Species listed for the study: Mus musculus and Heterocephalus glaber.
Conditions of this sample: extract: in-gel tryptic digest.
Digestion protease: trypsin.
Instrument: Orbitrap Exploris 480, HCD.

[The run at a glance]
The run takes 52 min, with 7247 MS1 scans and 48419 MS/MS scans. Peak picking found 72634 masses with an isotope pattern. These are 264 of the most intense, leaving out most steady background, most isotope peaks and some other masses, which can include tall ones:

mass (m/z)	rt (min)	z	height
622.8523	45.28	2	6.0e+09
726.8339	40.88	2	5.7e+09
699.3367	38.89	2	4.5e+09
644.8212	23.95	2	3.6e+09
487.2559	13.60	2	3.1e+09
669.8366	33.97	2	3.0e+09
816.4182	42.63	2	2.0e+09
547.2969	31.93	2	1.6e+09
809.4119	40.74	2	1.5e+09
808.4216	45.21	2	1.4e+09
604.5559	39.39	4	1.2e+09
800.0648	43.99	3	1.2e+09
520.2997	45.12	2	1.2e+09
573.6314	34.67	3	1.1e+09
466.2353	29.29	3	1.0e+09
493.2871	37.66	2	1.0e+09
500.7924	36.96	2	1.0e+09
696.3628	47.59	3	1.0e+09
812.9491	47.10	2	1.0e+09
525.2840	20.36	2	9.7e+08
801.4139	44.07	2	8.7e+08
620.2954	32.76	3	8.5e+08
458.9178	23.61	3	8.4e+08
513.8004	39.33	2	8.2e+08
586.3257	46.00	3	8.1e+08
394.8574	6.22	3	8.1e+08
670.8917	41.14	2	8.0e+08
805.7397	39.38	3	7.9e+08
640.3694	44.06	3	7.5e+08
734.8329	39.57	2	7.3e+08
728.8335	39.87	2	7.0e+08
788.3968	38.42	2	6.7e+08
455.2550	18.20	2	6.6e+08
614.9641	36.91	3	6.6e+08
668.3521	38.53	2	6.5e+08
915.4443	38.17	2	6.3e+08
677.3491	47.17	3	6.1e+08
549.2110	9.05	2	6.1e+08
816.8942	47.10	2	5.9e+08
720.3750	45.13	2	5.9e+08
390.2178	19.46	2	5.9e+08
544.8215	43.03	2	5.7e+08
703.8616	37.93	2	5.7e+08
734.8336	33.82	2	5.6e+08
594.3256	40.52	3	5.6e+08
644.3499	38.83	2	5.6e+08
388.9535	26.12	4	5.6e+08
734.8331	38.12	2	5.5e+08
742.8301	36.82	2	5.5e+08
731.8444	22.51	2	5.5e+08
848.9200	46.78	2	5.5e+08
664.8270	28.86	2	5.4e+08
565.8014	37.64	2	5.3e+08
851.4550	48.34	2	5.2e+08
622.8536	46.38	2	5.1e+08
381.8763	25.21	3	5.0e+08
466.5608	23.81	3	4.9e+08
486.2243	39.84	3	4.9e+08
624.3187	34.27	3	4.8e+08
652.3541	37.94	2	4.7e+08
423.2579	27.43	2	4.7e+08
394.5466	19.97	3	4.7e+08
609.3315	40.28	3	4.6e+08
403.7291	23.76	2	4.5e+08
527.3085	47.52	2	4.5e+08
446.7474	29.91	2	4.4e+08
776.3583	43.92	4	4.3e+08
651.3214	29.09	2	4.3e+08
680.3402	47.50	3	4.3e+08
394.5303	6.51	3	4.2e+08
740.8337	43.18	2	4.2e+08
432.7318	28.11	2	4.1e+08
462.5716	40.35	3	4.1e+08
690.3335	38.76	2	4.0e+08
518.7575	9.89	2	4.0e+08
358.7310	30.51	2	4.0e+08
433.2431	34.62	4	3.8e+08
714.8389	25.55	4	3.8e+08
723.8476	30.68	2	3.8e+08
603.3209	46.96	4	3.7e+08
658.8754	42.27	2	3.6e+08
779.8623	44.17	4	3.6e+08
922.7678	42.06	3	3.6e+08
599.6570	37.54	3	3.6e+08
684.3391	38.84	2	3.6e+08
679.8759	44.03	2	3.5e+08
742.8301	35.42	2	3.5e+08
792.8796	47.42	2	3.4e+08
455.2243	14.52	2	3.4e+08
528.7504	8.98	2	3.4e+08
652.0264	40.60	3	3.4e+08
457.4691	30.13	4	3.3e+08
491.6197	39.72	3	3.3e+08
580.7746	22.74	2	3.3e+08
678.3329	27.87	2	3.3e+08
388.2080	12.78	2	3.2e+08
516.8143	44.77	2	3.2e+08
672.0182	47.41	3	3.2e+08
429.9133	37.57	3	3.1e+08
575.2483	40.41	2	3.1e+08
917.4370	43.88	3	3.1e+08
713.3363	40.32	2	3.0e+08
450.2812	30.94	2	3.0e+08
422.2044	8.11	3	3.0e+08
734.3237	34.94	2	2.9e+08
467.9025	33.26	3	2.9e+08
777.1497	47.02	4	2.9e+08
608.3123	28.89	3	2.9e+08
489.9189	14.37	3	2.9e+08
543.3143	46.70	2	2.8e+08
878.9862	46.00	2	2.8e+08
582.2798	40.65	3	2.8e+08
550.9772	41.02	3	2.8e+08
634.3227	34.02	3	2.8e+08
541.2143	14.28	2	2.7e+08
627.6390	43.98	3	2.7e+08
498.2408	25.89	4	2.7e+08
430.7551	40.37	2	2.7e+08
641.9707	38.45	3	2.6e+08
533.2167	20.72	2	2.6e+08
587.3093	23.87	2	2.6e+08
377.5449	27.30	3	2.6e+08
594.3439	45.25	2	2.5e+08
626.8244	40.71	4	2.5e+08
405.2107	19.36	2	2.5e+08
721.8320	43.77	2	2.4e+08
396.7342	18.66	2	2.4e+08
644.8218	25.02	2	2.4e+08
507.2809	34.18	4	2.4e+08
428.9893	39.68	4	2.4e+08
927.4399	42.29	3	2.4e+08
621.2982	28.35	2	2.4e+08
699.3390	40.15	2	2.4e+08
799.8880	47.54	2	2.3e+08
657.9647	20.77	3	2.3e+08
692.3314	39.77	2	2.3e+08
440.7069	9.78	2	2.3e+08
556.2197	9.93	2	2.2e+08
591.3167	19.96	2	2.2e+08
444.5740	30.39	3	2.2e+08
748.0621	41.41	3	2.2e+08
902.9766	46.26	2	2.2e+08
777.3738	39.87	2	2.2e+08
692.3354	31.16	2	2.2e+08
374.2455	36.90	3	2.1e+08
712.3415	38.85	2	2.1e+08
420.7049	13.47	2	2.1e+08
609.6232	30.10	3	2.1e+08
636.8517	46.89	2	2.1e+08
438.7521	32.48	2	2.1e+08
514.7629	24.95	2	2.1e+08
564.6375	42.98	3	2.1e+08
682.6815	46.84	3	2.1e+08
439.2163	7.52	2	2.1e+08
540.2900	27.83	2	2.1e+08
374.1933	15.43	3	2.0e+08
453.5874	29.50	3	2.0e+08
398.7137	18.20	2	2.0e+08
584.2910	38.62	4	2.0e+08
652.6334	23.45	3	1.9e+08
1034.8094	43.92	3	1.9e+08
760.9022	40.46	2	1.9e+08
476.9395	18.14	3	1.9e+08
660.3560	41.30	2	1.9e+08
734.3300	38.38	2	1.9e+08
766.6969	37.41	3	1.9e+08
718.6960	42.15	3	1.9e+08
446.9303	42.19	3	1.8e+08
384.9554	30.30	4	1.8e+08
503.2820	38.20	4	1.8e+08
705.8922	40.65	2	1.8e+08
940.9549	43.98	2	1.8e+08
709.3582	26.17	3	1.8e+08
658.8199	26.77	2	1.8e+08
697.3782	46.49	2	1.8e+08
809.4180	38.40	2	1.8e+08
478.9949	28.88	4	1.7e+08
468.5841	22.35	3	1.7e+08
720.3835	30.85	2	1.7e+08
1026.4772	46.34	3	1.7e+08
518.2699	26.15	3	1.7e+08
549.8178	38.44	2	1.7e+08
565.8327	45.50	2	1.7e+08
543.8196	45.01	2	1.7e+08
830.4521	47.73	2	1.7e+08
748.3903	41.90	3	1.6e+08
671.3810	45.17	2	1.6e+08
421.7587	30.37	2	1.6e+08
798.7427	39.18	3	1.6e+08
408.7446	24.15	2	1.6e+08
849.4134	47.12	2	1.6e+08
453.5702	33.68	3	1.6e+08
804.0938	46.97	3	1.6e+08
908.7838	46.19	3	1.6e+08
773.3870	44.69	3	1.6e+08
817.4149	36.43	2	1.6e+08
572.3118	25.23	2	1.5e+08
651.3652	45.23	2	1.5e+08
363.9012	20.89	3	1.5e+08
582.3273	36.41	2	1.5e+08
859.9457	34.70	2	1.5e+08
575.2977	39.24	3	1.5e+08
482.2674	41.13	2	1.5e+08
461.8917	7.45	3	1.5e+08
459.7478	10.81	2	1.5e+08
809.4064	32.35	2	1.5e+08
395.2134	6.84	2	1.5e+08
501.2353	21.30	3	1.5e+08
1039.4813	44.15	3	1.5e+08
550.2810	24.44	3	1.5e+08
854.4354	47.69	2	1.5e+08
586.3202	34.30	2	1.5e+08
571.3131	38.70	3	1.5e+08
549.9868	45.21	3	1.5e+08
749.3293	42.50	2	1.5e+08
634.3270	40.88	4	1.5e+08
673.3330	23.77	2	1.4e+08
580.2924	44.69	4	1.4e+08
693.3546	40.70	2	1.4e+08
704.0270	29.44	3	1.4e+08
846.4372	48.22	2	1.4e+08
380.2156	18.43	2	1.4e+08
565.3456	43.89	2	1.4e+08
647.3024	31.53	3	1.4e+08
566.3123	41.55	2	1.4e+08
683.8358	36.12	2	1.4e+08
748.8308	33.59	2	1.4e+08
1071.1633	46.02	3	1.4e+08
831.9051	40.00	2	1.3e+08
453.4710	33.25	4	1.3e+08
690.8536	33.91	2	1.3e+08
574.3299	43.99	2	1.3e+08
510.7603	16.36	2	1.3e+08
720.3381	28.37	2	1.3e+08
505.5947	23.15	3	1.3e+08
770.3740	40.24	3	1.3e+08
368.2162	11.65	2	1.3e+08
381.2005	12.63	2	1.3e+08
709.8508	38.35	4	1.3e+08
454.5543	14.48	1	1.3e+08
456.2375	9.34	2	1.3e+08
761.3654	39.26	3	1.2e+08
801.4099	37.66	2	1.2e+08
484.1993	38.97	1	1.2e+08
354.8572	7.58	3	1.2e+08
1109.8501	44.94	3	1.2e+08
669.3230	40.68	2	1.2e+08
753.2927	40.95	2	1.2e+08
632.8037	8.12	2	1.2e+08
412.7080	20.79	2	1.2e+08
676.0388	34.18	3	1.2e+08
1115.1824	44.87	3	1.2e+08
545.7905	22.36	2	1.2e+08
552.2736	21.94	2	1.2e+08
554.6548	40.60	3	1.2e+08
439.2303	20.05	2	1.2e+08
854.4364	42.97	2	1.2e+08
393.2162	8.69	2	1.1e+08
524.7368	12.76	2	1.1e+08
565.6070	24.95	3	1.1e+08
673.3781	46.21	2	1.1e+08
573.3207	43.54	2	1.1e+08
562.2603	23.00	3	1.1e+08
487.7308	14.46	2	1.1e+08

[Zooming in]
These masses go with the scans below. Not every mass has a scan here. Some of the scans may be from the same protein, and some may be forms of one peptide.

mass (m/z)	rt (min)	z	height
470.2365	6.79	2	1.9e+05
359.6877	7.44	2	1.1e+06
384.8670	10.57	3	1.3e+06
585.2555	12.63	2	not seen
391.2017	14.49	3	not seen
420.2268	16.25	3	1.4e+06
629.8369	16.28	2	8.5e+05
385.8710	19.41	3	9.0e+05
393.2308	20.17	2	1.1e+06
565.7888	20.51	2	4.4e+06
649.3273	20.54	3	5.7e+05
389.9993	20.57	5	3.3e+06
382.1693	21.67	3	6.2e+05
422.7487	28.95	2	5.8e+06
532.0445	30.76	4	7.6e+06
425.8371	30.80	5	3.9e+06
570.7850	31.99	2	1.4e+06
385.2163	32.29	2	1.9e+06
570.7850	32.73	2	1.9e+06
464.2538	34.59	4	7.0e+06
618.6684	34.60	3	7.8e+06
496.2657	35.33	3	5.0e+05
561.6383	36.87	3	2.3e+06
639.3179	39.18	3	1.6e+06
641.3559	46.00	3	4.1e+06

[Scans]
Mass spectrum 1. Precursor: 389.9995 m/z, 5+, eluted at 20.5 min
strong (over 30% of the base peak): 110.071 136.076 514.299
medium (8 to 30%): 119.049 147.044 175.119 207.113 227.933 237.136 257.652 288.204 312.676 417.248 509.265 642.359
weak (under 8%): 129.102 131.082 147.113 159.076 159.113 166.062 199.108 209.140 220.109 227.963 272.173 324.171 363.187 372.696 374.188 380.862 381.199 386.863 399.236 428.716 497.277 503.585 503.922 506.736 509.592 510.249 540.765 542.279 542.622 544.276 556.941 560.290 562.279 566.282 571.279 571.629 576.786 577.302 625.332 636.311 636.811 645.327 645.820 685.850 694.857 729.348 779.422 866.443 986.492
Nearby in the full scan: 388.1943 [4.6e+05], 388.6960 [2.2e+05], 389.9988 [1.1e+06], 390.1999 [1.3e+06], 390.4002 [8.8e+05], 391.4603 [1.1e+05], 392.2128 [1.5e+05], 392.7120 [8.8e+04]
Peptide: YASVHVHTNASHQPELR
Certainty: 0.99
From: Protein phosphatase 1F (Ppm1f, Q8CGA0, Mus musculus)
Assignments:
H immonium 110.071
internal AS-CO 131.082
Y immonium 136.076
internal AS 159.076
y_1 175.119
a_2 207.113
internal VH-CO 209.140
internal VH 237.136
y_4++ 257.652
y_2 288.204
y_5-H2O++ 312.676
y_6-H2O++ 381.199
y_3-H2O 399.236
y_3 417.248
y_4-NH3 497.277
y_13+++ 509.265
y_4 514.299
b_10++ 540.765
y_14+++ 542.279
y_10++ 576.786
y_5-NH3 625.332
y_11-H2O++ 636.311
y_11-NH3++ 636.811
y_5 642.359
y_11++ 645.327
y_12-H2O++ 685.850
y_12++ 694.857
y_6 779.422
y_7 866.443

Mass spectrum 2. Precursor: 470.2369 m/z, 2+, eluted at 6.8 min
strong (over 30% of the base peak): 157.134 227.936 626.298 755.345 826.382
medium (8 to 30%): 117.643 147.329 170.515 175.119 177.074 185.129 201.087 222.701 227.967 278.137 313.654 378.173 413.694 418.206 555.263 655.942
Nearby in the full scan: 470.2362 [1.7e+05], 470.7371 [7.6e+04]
Peptide: LAEAHNER
Certainty: 0.99
From: O-phosphoseryl-tRNA(Sec) selenium transferase (Sepsecs, Q6P6M7, Mus musculus)
Assignments:
a_2 157.134
y_1 175.119
b_2 185.129
internal AE 201.087
y_4++ 278.137
y_5++ 313.654
y_6++ 378.173
y_7++ 413.694
y_3 418.206
y_4 555.263
y_5 626.298
y_6 755.345
y_7 826.382

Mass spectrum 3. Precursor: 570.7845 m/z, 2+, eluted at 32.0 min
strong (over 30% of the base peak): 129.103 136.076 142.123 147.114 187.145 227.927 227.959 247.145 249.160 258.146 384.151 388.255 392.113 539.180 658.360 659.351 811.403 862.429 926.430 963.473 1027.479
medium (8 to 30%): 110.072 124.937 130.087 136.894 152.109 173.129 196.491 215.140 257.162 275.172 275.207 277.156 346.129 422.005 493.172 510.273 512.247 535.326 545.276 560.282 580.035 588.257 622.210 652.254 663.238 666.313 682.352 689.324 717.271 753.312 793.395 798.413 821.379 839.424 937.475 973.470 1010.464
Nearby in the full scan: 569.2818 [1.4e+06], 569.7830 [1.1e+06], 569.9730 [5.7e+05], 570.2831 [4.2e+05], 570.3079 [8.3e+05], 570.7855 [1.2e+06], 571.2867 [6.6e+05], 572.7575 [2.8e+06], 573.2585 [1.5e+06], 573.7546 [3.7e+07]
Peptide: LTDEM(ox)FLQK
Certainty: 0.99
From: Protein phosphatase 1F (Ppm1f, Q8CGA0, Mus musculus)
Assignments:
y_1-H2O 129.103
y_1-NH3 130.087
y_1 147.114
a_2 187.145
b_2 215.140
y_2-H2O 257.162
y_2-NH3 258.146
y_2 275.172
y_3 388.255
internal DEM(ox) 392.113
y_4 535.326
internal DEM(ox)F 539.180
y_5 682.352
b_6 753.312
y_6-H2O 793.395
y_6 811.403
y_7-CH4SO 862.429
y_7 926.430
y_8-NH3 1010.464
y_8 1027.479

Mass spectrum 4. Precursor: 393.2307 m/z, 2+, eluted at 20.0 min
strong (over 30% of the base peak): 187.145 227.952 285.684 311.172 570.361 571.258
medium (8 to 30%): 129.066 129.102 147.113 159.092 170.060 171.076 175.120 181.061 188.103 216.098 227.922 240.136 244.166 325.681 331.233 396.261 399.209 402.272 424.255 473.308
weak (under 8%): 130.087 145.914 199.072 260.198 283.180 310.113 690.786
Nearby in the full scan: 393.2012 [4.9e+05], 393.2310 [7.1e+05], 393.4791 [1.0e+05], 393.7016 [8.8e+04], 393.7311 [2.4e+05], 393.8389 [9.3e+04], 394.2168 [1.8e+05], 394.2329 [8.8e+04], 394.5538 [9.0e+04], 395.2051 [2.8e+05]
Peptide: TNPAAALK
Certainty: 0.99
From: Protein phosphatase 1F (Ppm1f, Q8CGA0, Mus musculus)
Assignments:
y_1-H2O 129.102
y_1-NH3 130.087
y_1 147.113
a_2 188.103
b_2-NH3 199.072
b_2 216.098
internal PAA 240.136
y_2 260.198
y_6++ 285.684
internal PAAA 311.172
y_3 331.233
y_4 402.272
internal PAAAL 424.255
y_5 473.308
y_6 570.361

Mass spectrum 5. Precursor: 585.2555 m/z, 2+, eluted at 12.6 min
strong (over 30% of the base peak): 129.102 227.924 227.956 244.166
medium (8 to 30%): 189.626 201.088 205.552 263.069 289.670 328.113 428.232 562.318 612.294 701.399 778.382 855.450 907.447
Peptide: M(ox)DETDASSAVK
Certainty: 0.80
From: TAR DNA-binding protein 43 (Tardbp, Q921F2, Mus musculus), if the peptide is right
Assignments:
y_1-H2O 129.102
b_2 263.069
b_3-CH4SO 328.113
y_6 562.318
y_8 778.382
y_9 907.447

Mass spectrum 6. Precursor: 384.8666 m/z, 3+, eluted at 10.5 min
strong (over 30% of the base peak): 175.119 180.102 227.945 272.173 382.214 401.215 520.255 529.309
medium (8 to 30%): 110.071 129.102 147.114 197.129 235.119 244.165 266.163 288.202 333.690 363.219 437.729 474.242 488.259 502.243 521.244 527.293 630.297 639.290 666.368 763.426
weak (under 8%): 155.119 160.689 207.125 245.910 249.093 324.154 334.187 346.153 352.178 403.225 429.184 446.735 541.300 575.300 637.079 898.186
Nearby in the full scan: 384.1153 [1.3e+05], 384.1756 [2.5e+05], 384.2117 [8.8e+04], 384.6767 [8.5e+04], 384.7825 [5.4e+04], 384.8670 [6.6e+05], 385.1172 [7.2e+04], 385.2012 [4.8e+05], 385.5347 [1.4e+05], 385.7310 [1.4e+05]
Peptide: LM(ox)EPHKPER
Certainty: 0.99
From: Protein phosphatase 1F (Ppm1f, Q8CGA0, Mus musculus)
Assignments:
H immonium 110.071
y_1 175.119
b_2-CH4SO 197.129
internal PH-CO 207.125
internal PH 235.119
internal HK 266.163
y_5++ 333.690
y_6++ 382.214
y_3 401.215
y_7-H2O++ 437.729
y_7++ 446.735
y_8++ 520.255
y_4 529.309
y_5 666.368
y_6 763.426

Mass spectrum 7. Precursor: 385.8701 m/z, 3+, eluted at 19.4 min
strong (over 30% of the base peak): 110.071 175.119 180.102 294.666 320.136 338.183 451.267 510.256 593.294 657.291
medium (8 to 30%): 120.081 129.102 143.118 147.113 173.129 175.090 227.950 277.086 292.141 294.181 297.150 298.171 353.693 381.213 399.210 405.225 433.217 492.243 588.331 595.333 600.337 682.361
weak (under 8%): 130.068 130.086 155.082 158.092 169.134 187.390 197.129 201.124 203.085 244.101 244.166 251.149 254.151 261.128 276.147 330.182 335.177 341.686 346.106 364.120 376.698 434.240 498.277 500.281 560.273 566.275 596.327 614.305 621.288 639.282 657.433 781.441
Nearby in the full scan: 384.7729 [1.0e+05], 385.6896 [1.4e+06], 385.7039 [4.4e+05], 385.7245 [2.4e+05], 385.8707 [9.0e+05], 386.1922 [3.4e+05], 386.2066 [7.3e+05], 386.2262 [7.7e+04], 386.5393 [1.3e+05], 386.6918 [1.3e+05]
Peptide: MAATVSPVSHR
Certainty: 0.99
From: unspecific monooxygenase (Cyp2j9, Q9CRQ9, Mus musculus)
Assignments:
H immonium 110.071
y_1-NH3 158.092
a_2 175.090
y_1 175.119
b_2 203.085
y_5++ 298.171
y_6++ 341.686
y_3 399.210
y_4 498.277
y_5 595.333
y_6 682.361
y_7 781.441

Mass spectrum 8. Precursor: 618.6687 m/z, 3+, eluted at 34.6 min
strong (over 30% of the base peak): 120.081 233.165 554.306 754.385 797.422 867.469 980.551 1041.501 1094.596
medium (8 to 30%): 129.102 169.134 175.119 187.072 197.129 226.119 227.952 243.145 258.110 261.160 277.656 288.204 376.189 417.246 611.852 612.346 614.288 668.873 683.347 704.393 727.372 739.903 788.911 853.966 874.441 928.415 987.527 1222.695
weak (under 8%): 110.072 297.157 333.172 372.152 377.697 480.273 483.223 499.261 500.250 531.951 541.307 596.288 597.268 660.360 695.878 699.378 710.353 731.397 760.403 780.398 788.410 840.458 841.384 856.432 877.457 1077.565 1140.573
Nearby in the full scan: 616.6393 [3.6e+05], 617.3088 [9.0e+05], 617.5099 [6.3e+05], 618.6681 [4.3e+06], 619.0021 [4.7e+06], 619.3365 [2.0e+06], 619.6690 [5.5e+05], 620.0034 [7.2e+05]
Peptide: FIDAANKNIIAEHEIR
Certainty: 0.99
From: Ankyrin repeat and sterile alpha motif domain-containing protein 1B (Anks1b, Q8BIZ1, Mus musculus)
Assignments:
H immonium 110.072
F immonium 120.081
y_1 175.119
internal DA 187.072
a_2 233.165
internal NK 243.145
internal DAA 258.110
b_2 261.160
y_4++ 277.656
y_2 288.204
y_5-H2O++ 333.172
internal DAAN 372.152
b_3 376.189
y_6++ 377.697
y_3 417.246
b_5-H2O 500.250
y_14+++ 531.951
y_4 554.306
y_10++ 611.852
b_6-H2O 614.288
y_11-NH3++ 660.360
y_11++ 668.873
y_5 683.347
y_12-NH3++ 695.878
y_12++ 704.393
y_13-NH3++ 731.397
y_13++ 739.903
y_6 754.385
b_7 760.403
y_14-H2O++ 788.410
y_14-NH3++ 788.911
y_14++ 797.422
y_15++ 853.966
b_8-H2O 856.432
y_7 867.469
b_8 874.441
y_8 980.551
b_9 987.527
y_9-NH3 1077.565
y_9 1094.596
y_10 1222.695

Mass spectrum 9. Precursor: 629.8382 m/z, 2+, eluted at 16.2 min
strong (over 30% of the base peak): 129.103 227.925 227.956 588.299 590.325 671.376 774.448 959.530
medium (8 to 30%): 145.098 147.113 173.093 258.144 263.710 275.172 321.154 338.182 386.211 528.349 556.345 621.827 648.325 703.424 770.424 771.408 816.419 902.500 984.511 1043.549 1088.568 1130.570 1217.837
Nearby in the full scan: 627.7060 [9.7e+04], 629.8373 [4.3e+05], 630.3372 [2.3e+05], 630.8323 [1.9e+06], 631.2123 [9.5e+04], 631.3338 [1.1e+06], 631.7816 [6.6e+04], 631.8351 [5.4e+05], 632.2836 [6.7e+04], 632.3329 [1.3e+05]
Peptide: KSVQIDPSEQK
Certainty: 0.99
From: Ankyrin repeat and sterile alpha motif domain-containing protein 1B (Anks1b, Q8BIZ1, Mus musculus)
Assignments:
y_1-H2O 129.103
y_1 147.113
y_2-NH3 258.144
y_2 275.172
a_5 528.349
b_5 556.345
y_5 588.299
b_6 671.376
y_7 816.419
b_9 984.511
y_9 1043.549
y_10 1130.570

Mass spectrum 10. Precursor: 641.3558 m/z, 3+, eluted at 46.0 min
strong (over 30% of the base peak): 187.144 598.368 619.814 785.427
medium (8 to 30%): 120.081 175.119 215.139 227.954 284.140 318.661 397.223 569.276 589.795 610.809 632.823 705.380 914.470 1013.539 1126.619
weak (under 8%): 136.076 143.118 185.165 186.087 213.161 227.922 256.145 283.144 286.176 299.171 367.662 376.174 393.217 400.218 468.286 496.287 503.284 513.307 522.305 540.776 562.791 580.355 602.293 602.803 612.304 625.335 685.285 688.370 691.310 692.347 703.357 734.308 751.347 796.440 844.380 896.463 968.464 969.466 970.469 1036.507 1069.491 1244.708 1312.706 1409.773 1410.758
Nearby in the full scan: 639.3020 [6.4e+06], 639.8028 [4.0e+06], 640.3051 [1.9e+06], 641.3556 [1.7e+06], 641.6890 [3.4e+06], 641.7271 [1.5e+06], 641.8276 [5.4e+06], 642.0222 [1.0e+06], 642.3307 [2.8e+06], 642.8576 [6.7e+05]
Peptide: TLANLPWIVEPGQEAKR
Certainty: 0.99
From: Ankyrin repeat and sterile alpha motif domain-containing protein 1B (Anks1b, Q8BIZ1, Mus musculus)
Assignments:
y_1 175.119
a_2 187.144
b_2 215.139
b_3 286.176
internal LAN 299.171
y_7++ 393.217
internal LPW 397.223
b_4 400.218
b_5 513.307
internal PWIVE 625.335
y_6 688.370
y_12++ 705.380
y_7 785.427
b_7 796.440
y_8-H2O 896.463
y_8 914.470
y_9 1013.539
y_10 1126.619
y_11 1312.706
y_12 1409.773

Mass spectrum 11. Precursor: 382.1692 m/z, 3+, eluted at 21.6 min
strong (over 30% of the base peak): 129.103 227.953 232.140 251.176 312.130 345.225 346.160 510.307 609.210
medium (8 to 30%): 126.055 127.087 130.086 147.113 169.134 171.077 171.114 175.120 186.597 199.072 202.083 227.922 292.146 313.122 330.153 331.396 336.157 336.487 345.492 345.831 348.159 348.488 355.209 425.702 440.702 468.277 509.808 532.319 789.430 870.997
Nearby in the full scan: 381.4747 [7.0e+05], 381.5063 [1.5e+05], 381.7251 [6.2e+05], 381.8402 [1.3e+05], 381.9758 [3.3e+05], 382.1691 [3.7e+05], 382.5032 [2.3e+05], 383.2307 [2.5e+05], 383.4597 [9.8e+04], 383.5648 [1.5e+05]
Peptide: unassigned

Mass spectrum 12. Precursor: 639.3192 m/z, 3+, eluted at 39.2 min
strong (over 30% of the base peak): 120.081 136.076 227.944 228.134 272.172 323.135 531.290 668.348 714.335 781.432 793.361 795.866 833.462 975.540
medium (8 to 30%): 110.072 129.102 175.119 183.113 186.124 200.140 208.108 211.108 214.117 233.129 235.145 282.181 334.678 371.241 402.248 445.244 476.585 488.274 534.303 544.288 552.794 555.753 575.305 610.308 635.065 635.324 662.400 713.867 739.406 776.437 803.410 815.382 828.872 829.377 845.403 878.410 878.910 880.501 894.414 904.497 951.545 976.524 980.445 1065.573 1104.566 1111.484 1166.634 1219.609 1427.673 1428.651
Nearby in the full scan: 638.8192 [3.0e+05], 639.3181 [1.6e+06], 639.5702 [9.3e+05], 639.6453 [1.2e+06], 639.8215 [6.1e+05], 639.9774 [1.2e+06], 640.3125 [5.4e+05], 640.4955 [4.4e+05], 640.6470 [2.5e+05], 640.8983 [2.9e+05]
Peptide: RDSMPYTNAVIHEVQR
Certainty: 0.99
From: unspecific monooxygenase (Cyp2j9, Q9CRQ9, Mus musculus)
Assignments:
H immonium 110.072
Y immonium 136.076
y_1 175.119
y_5++ 334.678
y_3 402.248
y_4 531.290
y_10-NH3++ 575.305
y_5 668.348
y_12++ 713.867
y_6 781.432
y_7 880.501
y_8 951.545
y_9 1065.573
y_10 1166.634

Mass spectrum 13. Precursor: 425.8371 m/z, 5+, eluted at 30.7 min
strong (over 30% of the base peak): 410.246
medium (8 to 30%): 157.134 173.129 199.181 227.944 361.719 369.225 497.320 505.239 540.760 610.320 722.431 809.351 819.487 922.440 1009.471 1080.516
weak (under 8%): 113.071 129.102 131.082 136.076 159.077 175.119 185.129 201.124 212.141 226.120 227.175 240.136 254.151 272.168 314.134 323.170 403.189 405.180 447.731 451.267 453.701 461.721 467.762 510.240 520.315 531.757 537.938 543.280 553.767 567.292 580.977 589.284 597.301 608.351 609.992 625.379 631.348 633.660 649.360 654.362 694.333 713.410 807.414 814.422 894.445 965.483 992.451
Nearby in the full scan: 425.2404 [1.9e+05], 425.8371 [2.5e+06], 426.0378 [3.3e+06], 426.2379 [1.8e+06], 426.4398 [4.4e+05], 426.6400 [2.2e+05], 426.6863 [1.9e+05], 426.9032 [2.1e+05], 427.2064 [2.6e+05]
Peptide: ILASLGDRLHDDPPQKPPR
Certainty: 0.99
From: Ankyrin repeat and sterile alpha motif domain-containing protein 1B (Anks1b, Q8BIZ1, Mus musculus)
Assignments:
internal AS-CO 131.082
internal LA-CO 157.134
internal AS 159.077
internal SL-CO 173.129
y_1 175.119
internal LA 185.129
a_2 199.181
internal SL 201.124
internal PQ 226.120
b_2 227.175
internal PPQ 323.170
y_6++ 361.719
y_3 369.225
y_7++ 410.246
internal PPQK 451.267
y_8++ 467.762
y_4 497.320
y_14+++ 543.280
y_15+++ 580.977
y_5-NH3 608.351
y_16+++ 609.992
y_5 625.379
y_17+++ 633.660
y_6 722.431
y_14++ 814.422
y_7 819.487

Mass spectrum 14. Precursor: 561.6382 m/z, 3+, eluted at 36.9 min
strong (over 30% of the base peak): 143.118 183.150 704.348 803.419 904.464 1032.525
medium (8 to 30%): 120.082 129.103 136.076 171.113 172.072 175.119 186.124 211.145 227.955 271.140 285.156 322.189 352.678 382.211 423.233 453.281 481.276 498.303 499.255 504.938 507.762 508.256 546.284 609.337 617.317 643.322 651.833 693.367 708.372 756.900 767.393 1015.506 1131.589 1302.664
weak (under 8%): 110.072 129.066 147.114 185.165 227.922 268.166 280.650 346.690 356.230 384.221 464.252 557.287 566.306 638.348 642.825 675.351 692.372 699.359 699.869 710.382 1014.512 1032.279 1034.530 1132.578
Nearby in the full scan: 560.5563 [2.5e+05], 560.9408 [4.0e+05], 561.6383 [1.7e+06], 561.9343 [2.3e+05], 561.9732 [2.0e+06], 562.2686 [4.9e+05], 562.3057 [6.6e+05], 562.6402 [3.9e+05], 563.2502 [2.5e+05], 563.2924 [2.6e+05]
Peptide: AVPLGNVQTVSGHTFR
Certainty: 0.99
From: O-phosphoseryl-tRNA(Sec) selenium transferase (Sepsecs, Q6P6M7, Mus musculus)
Assignments:
H immonium 110.072
F immonium 120.082
a_2 143.118
b_2 171.113
internal GN 172.072
y_1 175.119
internal PL-CO 183.150
internal PL 211.145
b_3 268.166
internal GNV 271.140
y_4++ 280.650
internal LGN 285.156
y_2 322.189
y_6++ 352.678
internal PLGN 382.211
y_3 423.233
internal PLGNV 481.276
y_14+++ 504.938
y_9-H2O++ 507.762
y_9-NH3++ 508.256
y_10++ 566.306
internal PLGNVQ 609.337
y_5 617.317
y_12-H2O++ 642.825
y_12-NH3++ 643.322
y_12++ 651.833
y_13-NH3++ 699.869
y_6 704.348
y_13++ 708.372
y_14++ 756.900
y_7 803.419
y_8 904.464
y_9-H2O 1014.512
y_9-NH3 1015.506
y_9 1032.525
y_10 1131.589
y_12 1302.664

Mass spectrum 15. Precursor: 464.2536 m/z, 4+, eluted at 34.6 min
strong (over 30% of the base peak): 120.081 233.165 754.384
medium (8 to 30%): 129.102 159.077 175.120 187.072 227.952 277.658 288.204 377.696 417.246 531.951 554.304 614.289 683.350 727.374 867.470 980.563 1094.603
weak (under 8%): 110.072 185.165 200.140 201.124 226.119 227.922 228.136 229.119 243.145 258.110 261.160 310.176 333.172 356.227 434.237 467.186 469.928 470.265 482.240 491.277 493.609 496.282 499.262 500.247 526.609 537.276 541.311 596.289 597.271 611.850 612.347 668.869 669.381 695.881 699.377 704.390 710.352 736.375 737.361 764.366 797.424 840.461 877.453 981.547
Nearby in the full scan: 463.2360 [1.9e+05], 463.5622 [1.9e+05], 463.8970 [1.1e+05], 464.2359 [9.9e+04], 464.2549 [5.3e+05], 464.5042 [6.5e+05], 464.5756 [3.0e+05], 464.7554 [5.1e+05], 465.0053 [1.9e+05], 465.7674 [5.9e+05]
The same neutral mass as scan 8, at another charge and at about the same time. Shared peaks include that scan's y_7, y_8, y_9, y_10++, y_11++, y_12++, y_14++ and y_14+++.
Peptide: FIDAANKNIIAEHEIR
Certainty: 0.99
From: Ankyrin repeat and sterile alpha motif domain-containing protein 1B (Anks1b, Q8BIZ1, Mus musculus)
Assignments:
H immonium 110.072
F immonium 120.081
internal DA-CO 159.077
y_1 175.120
internal DA 187.072
internal NI-CO 200.140
internal ID-CO 201.124
internal NI 228.136
internal ID 229.119
a_2 233.165
internal NK 243.145
internal DAA 258.110
b_2 261.160
y_4++ 277.658
y_2 288.204
y_5-H2O++ 333.172
internal KNI 356.227
y_6++ 377.696
y_3 417.246
y_7++ 434.237
internal AEHE 467.186
y_12+++ 469.928
y_12+++ 13C 470.265
y_13+++ 493.609
b_5-H2O 500.247
y_14+++ 531.951
y_4-NH3 537.276
y_4 554.304
y_10++ 611.850
b_6-H2O 614.289
y_11++ 668.869
y_5 683.350
y_12-NH3++ 695.881
y_12++ 704.390
y_6-H2O 736.375
y_6-NH3 737.361
y_6 754.384
y_14++ 797.424
y_7 867.470
y_8 980.563
y_9 1094.603

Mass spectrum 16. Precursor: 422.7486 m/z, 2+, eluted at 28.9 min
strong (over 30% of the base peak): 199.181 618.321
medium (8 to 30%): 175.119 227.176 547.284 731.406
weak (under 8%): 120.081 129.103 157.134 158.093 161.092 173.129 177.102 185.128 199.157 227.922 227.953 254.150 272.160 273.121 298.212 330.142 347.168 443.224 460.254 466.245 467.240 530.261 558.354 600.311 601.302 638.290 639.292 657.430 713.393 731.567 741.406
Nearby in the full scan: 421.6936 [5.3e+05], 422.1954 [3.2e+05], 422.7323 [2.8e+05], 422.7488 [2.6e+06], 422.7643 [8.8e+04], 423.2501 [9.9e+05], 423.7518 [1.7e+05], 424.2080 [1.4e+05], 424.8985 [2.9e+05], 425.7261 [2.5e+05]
Peptide: ILASLGDR
Certainty: 0.99
From: Ankyrin repeat and sterile alpha motif domain-containing protein 1B (Anks1b, Q8BIZ1, Mus musculus)
Assignments:
internal LA-CO 157.134
y_1-NH3 158.093
y_1 175.119
internal LA 185.128
a_2 199.181
b_2 227.176
internal LAS-H2O 254.150
internal LAS 272.160
y_2-NH3 273.121
b_3 298.212
y_3-NH3 330.142
y_3 347.168
y_4-NH3 443.224
y_4 460.254
y_5-NH3 530.261
y_5 547.284
y_6-H2O 600.311
y_6 618.321
y_7-H2O 713.393
y_7 731.406

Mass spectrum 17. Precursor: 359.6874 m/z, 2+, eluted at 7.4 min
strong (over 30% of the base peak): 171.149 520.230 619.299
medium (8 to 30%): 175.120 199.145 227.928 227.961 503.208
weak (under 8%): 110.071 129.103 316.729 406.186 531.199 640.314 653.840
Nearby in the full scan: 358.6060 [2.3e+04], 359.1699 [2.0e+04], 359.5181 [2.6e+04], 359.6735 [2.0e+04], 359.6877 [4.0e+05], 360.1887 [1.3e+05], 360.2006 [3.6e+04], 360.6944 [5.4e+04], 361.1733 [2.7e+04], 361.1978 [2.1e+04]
Peptide: VVGGAC(cam)R
Certainty: 0.95
From: Titin (Ttn, A2ASS6, Mus musculus)
Assignments:
a_2 171.149
y_1 175.120
b_2 199.145
y_3 406.186
y_5-NH3 503.208
y_5 520.230
y_6 619.299

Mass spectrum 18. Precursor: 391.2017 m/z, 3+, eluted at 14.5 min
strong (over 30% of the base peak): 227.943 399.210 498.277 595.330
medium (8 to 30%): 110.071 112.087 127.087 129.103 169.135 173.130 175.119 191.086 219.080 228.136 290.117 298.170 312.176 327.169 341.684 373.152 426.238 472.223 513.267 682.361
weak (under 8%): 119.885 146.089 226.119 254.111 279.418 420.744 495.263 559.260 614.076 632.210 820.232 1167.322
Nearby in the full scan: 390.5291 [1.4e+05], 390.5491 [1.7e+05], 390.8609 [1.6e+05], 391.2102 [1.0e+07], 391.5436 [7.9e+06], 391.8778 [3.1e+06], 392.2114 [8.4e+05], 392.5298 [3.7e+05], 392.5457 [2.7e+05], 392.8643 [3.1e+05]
Compared with scan 7, the neutral mass is about 15.99 Da heavier. The peaks in common include scan 7's y_1, y_3, y_4, y_5, y_5++, y_6 and y_6++. Shifted by that mass: that scan's b_2 to 219.080.
Peptide: M(ox)AATVSPVSHR
Certainty: 0.99
From: unspecific monooxygenase (Cyp2j9, Q9CRQ9, Mus musculus)
Assignments:
H immonium 110.071
R-NH3 immonium 112.087
y_1 175.119
a_2 191.086
b_2 219.080
b_3-CH4SO 226.119
b_3 290.117
y_5++ 298.170
y_2 312.176
y_6++ 341.684
b_4-H2O 373.152
y_3 399.210
b_5-CH4SO 426.238
b_5-H2O 472.223
y_4 498.277
b_6-CH4SO 513.267
b_6-H2O 559.260
y_5 595.330
y_6 682.361

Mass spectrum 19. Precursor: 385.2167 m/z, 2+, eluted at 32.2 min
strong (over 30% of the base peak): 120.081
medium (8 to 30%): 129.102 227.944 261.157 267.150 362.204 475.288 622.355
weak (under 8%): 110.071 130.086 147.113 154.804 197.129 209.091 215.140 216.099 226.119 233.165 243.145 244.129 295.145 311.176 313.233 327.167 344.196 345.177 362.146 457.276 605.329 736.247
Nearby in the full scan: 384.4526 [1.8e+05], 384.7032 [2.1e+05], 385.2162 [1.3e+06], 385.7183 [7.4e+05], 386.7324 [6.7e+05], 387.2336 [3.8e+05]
Peptide: FFITGGK
Certainty: 0.99
From: Focadhesin (Focad, A2AKG8, Mus musculus)
Assignments:
F immonium 120.081
y_1-H2O 129.102
y_1-NH3 130.086
y_1 147.113
internal IT-H2O 197.129
internal IT 215.140
internal TGG 216.099
y_3-H2O 243.145
y_3-NH3 244.129
y_3 261.157
a_2 267.150
b_2 295.145
y_4-H2O 344.196
y_4-NH3 345.177
y_4 362.204
y_5-H2O 457.276
y_5 475.288
y_6-NH3 605.329
y_6 622.355

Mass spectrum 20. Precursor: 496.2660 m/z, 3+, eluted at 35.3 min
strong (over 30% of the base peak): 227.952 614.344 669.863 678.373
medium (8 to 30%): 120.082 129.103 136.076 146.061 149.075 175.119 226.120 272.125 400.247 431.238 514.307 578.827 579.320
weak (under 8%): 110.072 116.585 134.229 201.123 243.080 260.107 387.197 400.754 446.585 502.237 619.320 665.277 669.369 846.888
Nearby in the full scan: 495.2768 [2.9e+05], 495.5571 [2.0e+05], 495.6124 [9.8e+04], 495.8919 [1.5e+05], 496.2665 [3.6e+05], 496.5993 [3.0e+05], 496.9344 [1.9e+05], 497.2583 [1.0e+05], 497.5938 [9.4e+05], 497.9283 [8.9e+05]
Peptide: MQAEIDRVIGQAR
Certainty: 0.99
From: unspecific monooxygenase (Cyp2j9, Q9CRQ9, Mus musculus)
Assignments:
y_1 175.119
b_2-NH3 243.080
b_2 260.107
y_7++ 400.247
y_4 431.238
y_9++ 514.307
y_10++ 578.827
y_11++ 614.344
y_12-H2O++ 669.369
y_12-NH3++ 669.863
y_12++ 678.373

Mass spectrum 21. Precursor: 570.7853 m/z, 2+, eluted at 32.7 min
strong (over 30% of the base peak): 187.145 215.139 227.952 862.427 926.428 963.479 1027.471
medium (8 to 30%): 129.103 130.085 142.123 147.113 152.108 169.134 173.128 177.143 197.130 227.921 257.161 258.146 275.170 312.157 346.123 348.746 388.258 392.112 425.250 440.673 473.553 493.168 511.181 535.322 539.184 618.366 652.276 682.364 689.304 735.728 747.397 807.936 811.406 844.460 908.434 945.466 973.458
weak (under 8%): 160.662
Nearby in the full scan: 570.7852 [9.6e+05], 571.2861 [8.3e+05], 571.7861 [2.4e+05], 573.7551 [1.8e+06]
Same precursor as scan 3. Recurring here: that scan's y_1, y_2, y_3, y_4, y_5, y_6, y_7 and y_8.
Peptide: LTDEM(ox)FLQK
Certainty: 0.99
From: Protein phosphatase 1F (Ppm1f, Q8CGA0, Mus musculus)
Assignments:
y_1-H2O 129.103
y_1-NH3 130.085
y_1 147.113
a_2 187.145
b_2-H2O 197.130
b_2 215.139
y_2-H2O 257.161
y_2-NH3 258.146
y_2 275.170
b_3-H2O 312.157
internal TDE 346.123
y_3 388.258
internal DEM(ox) 392.112
y_4 535.322
internal DEM(ox)F 539.184
y_5 682.364
y_6 811.406
y_7-CH4SO 862.427
y_7-H2O 908.434
y_7 926.428
y_8-CH4SO 963.479
y_8 1027.471

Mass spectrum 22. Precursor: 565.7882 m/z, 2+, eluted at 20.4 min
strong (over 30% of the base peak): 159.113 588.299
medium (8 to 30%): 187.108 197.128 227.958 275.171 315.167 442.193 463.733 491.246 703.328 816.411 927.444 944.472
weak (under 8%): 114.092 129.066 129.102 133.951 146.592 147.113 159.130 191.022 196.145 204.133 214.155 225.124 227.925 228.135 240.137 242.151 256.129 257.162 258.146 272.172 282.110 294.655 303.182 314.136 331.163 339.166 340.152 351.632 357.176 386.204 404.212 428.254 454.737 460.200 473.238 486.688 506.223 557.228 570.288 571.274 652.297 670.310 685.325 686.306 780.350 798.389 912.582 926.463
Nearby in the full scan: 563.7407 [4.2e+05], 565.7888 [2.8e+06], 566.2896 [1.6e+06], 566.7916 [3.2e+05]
Relative to scan 9, this peptide measures about 128.10 Da lighter. The peaks in common include that scan's y_1, y_2, y_5 and y_7. Moved by the same mass: scan 9's b_5 to 428.254 (b_4 here).
Peptide: SVQIDPSEQK
Certainty: 0.99
From: Ankyrin repeat and sterile alpha motif domain-containing protein 1B (Anks1b, Q8BIZ1, Mus musculus)
Assignments:
y_1-H2O 129.102
y_1 147.113
a_2 159.113
b_2 187.108
internal QI-CO 214.155
internal VQ 228.135
internal QI 242.151
y_2-H2O 257.162
y_2-NH3 258.146
y_2 275.171
y_5++ 294.655
internal PSE 314.136
b_3 315.167
internal QID 357.176
y_3-H2O 386.204
y_3 404.212
b_4 428.254
internal PSEQ 442.193
y_8-H2O++ 463.733
y_4-H2O 473.238
y_4 491.246
y_5-H2O 570.288
y_5-NH3 571.274
y_5 588.299
y_6-NH3 686.306
y_6 703.328
y_7 816.411
y_8-H2O 926.463
y_8-NH3 927.444
y_8 944.472

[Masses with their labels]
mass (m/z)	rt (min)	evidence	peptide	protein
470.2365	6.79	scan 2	LAEAHNER	Sepsecs
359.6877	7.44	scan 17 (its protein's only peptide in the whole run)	VVGGAC(cam)R	Ttn (rests on one peptide)
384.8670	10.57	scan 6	LM(ox)EPHKPER	Ppm1f
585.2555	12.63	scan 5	M(ox)DETDASSAVK (uncertain)	Tardbp, if the peptide is right
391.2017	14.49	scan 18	M(ox)AATVSPVSHR	Cyp2j9
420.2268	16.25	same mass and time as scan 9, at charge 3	KSVQIDPSEQK	Anks1b
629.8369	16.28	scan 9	KSVQIDPSEQK	Anks1b
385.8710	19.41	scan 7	MAATVSPVSHR	Cyp2j9
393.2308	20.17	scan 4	TNPAAALK	Ppm1f
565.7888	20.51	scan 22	SVQIDPSEQK	Anks1b
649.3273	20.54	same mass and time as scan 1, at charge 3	YASVHVHTNASHQPELR	Ppm1f
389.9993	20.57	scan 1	YASVHVHTNASHQPELR	Ppm1f
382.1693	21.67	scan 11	unknown	-
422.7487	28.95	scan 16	ILASLGDR	Anks1b
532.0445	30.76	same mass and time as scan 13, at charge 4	ILASLGDRLHDDPPQKPPR	Anks1b
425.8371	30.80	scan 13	ILASLGDRLHDDPPQKPPR	Anks1b
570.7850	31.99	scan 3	LTDEM(ox)FLQK	Ppm1f
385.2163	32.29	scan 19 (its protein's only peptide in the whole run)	FFITGGK	Focad (rests on one peptide)
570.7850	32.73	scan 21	LTDEM(ox)FLQK	Ppm1f
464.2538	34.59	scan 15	FIDAANKNIIAEHEIR	Anks1b
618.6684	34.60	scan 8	FIDAANKNIIAEHEIR	Anks1b
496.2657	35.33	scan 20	MQAEIDRVIGQAR	Cyp2j9
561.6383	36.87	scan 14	AVPLGNVQTVSGHTFR	Sepsecs
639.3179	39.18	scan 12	RDSMPYTNAVIHEVQR	Cyp2j9
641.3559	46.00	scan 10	TLANLPWIVEPGQEAKR	Anks1b

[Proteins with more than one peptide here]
- Scans 1, 3, 4, 6 and 21: 4 peptides of Protein phosphatase 1F (Ppm1f, Q8CGA0, Mus musculus). These scans cover residues 205-229, 234-242 and 285-293 of its 452 residues.
- Scans 2 and 14: 2 peptides of O-phosphoseryl-tRNA(Sec) selenium transferase (Sepsecs, Q6P6M7, Mus musculus). These scans cover residues 355-362 and 405-420 of its 504 residues.
- Scans 7, 12, 18 and 20: 3 peptides of unspecific monooxygenase (Cyp2j9, Q9CRQ9, Mus musculus). These scans cover residues 364-376, 383-398 and 512-522 of its 529 residues.
- Scans 8, 9, 10, 13, 15, 16 and 22: 6 peptides of Ankyrin repeat and sterile alpha motif domain-containing protein 1B (Anks1b, Q8BIZ1, Mus musculus). These scans cover residues 938-956, 1115-1130 and 1221-1248 of its 1259 residues.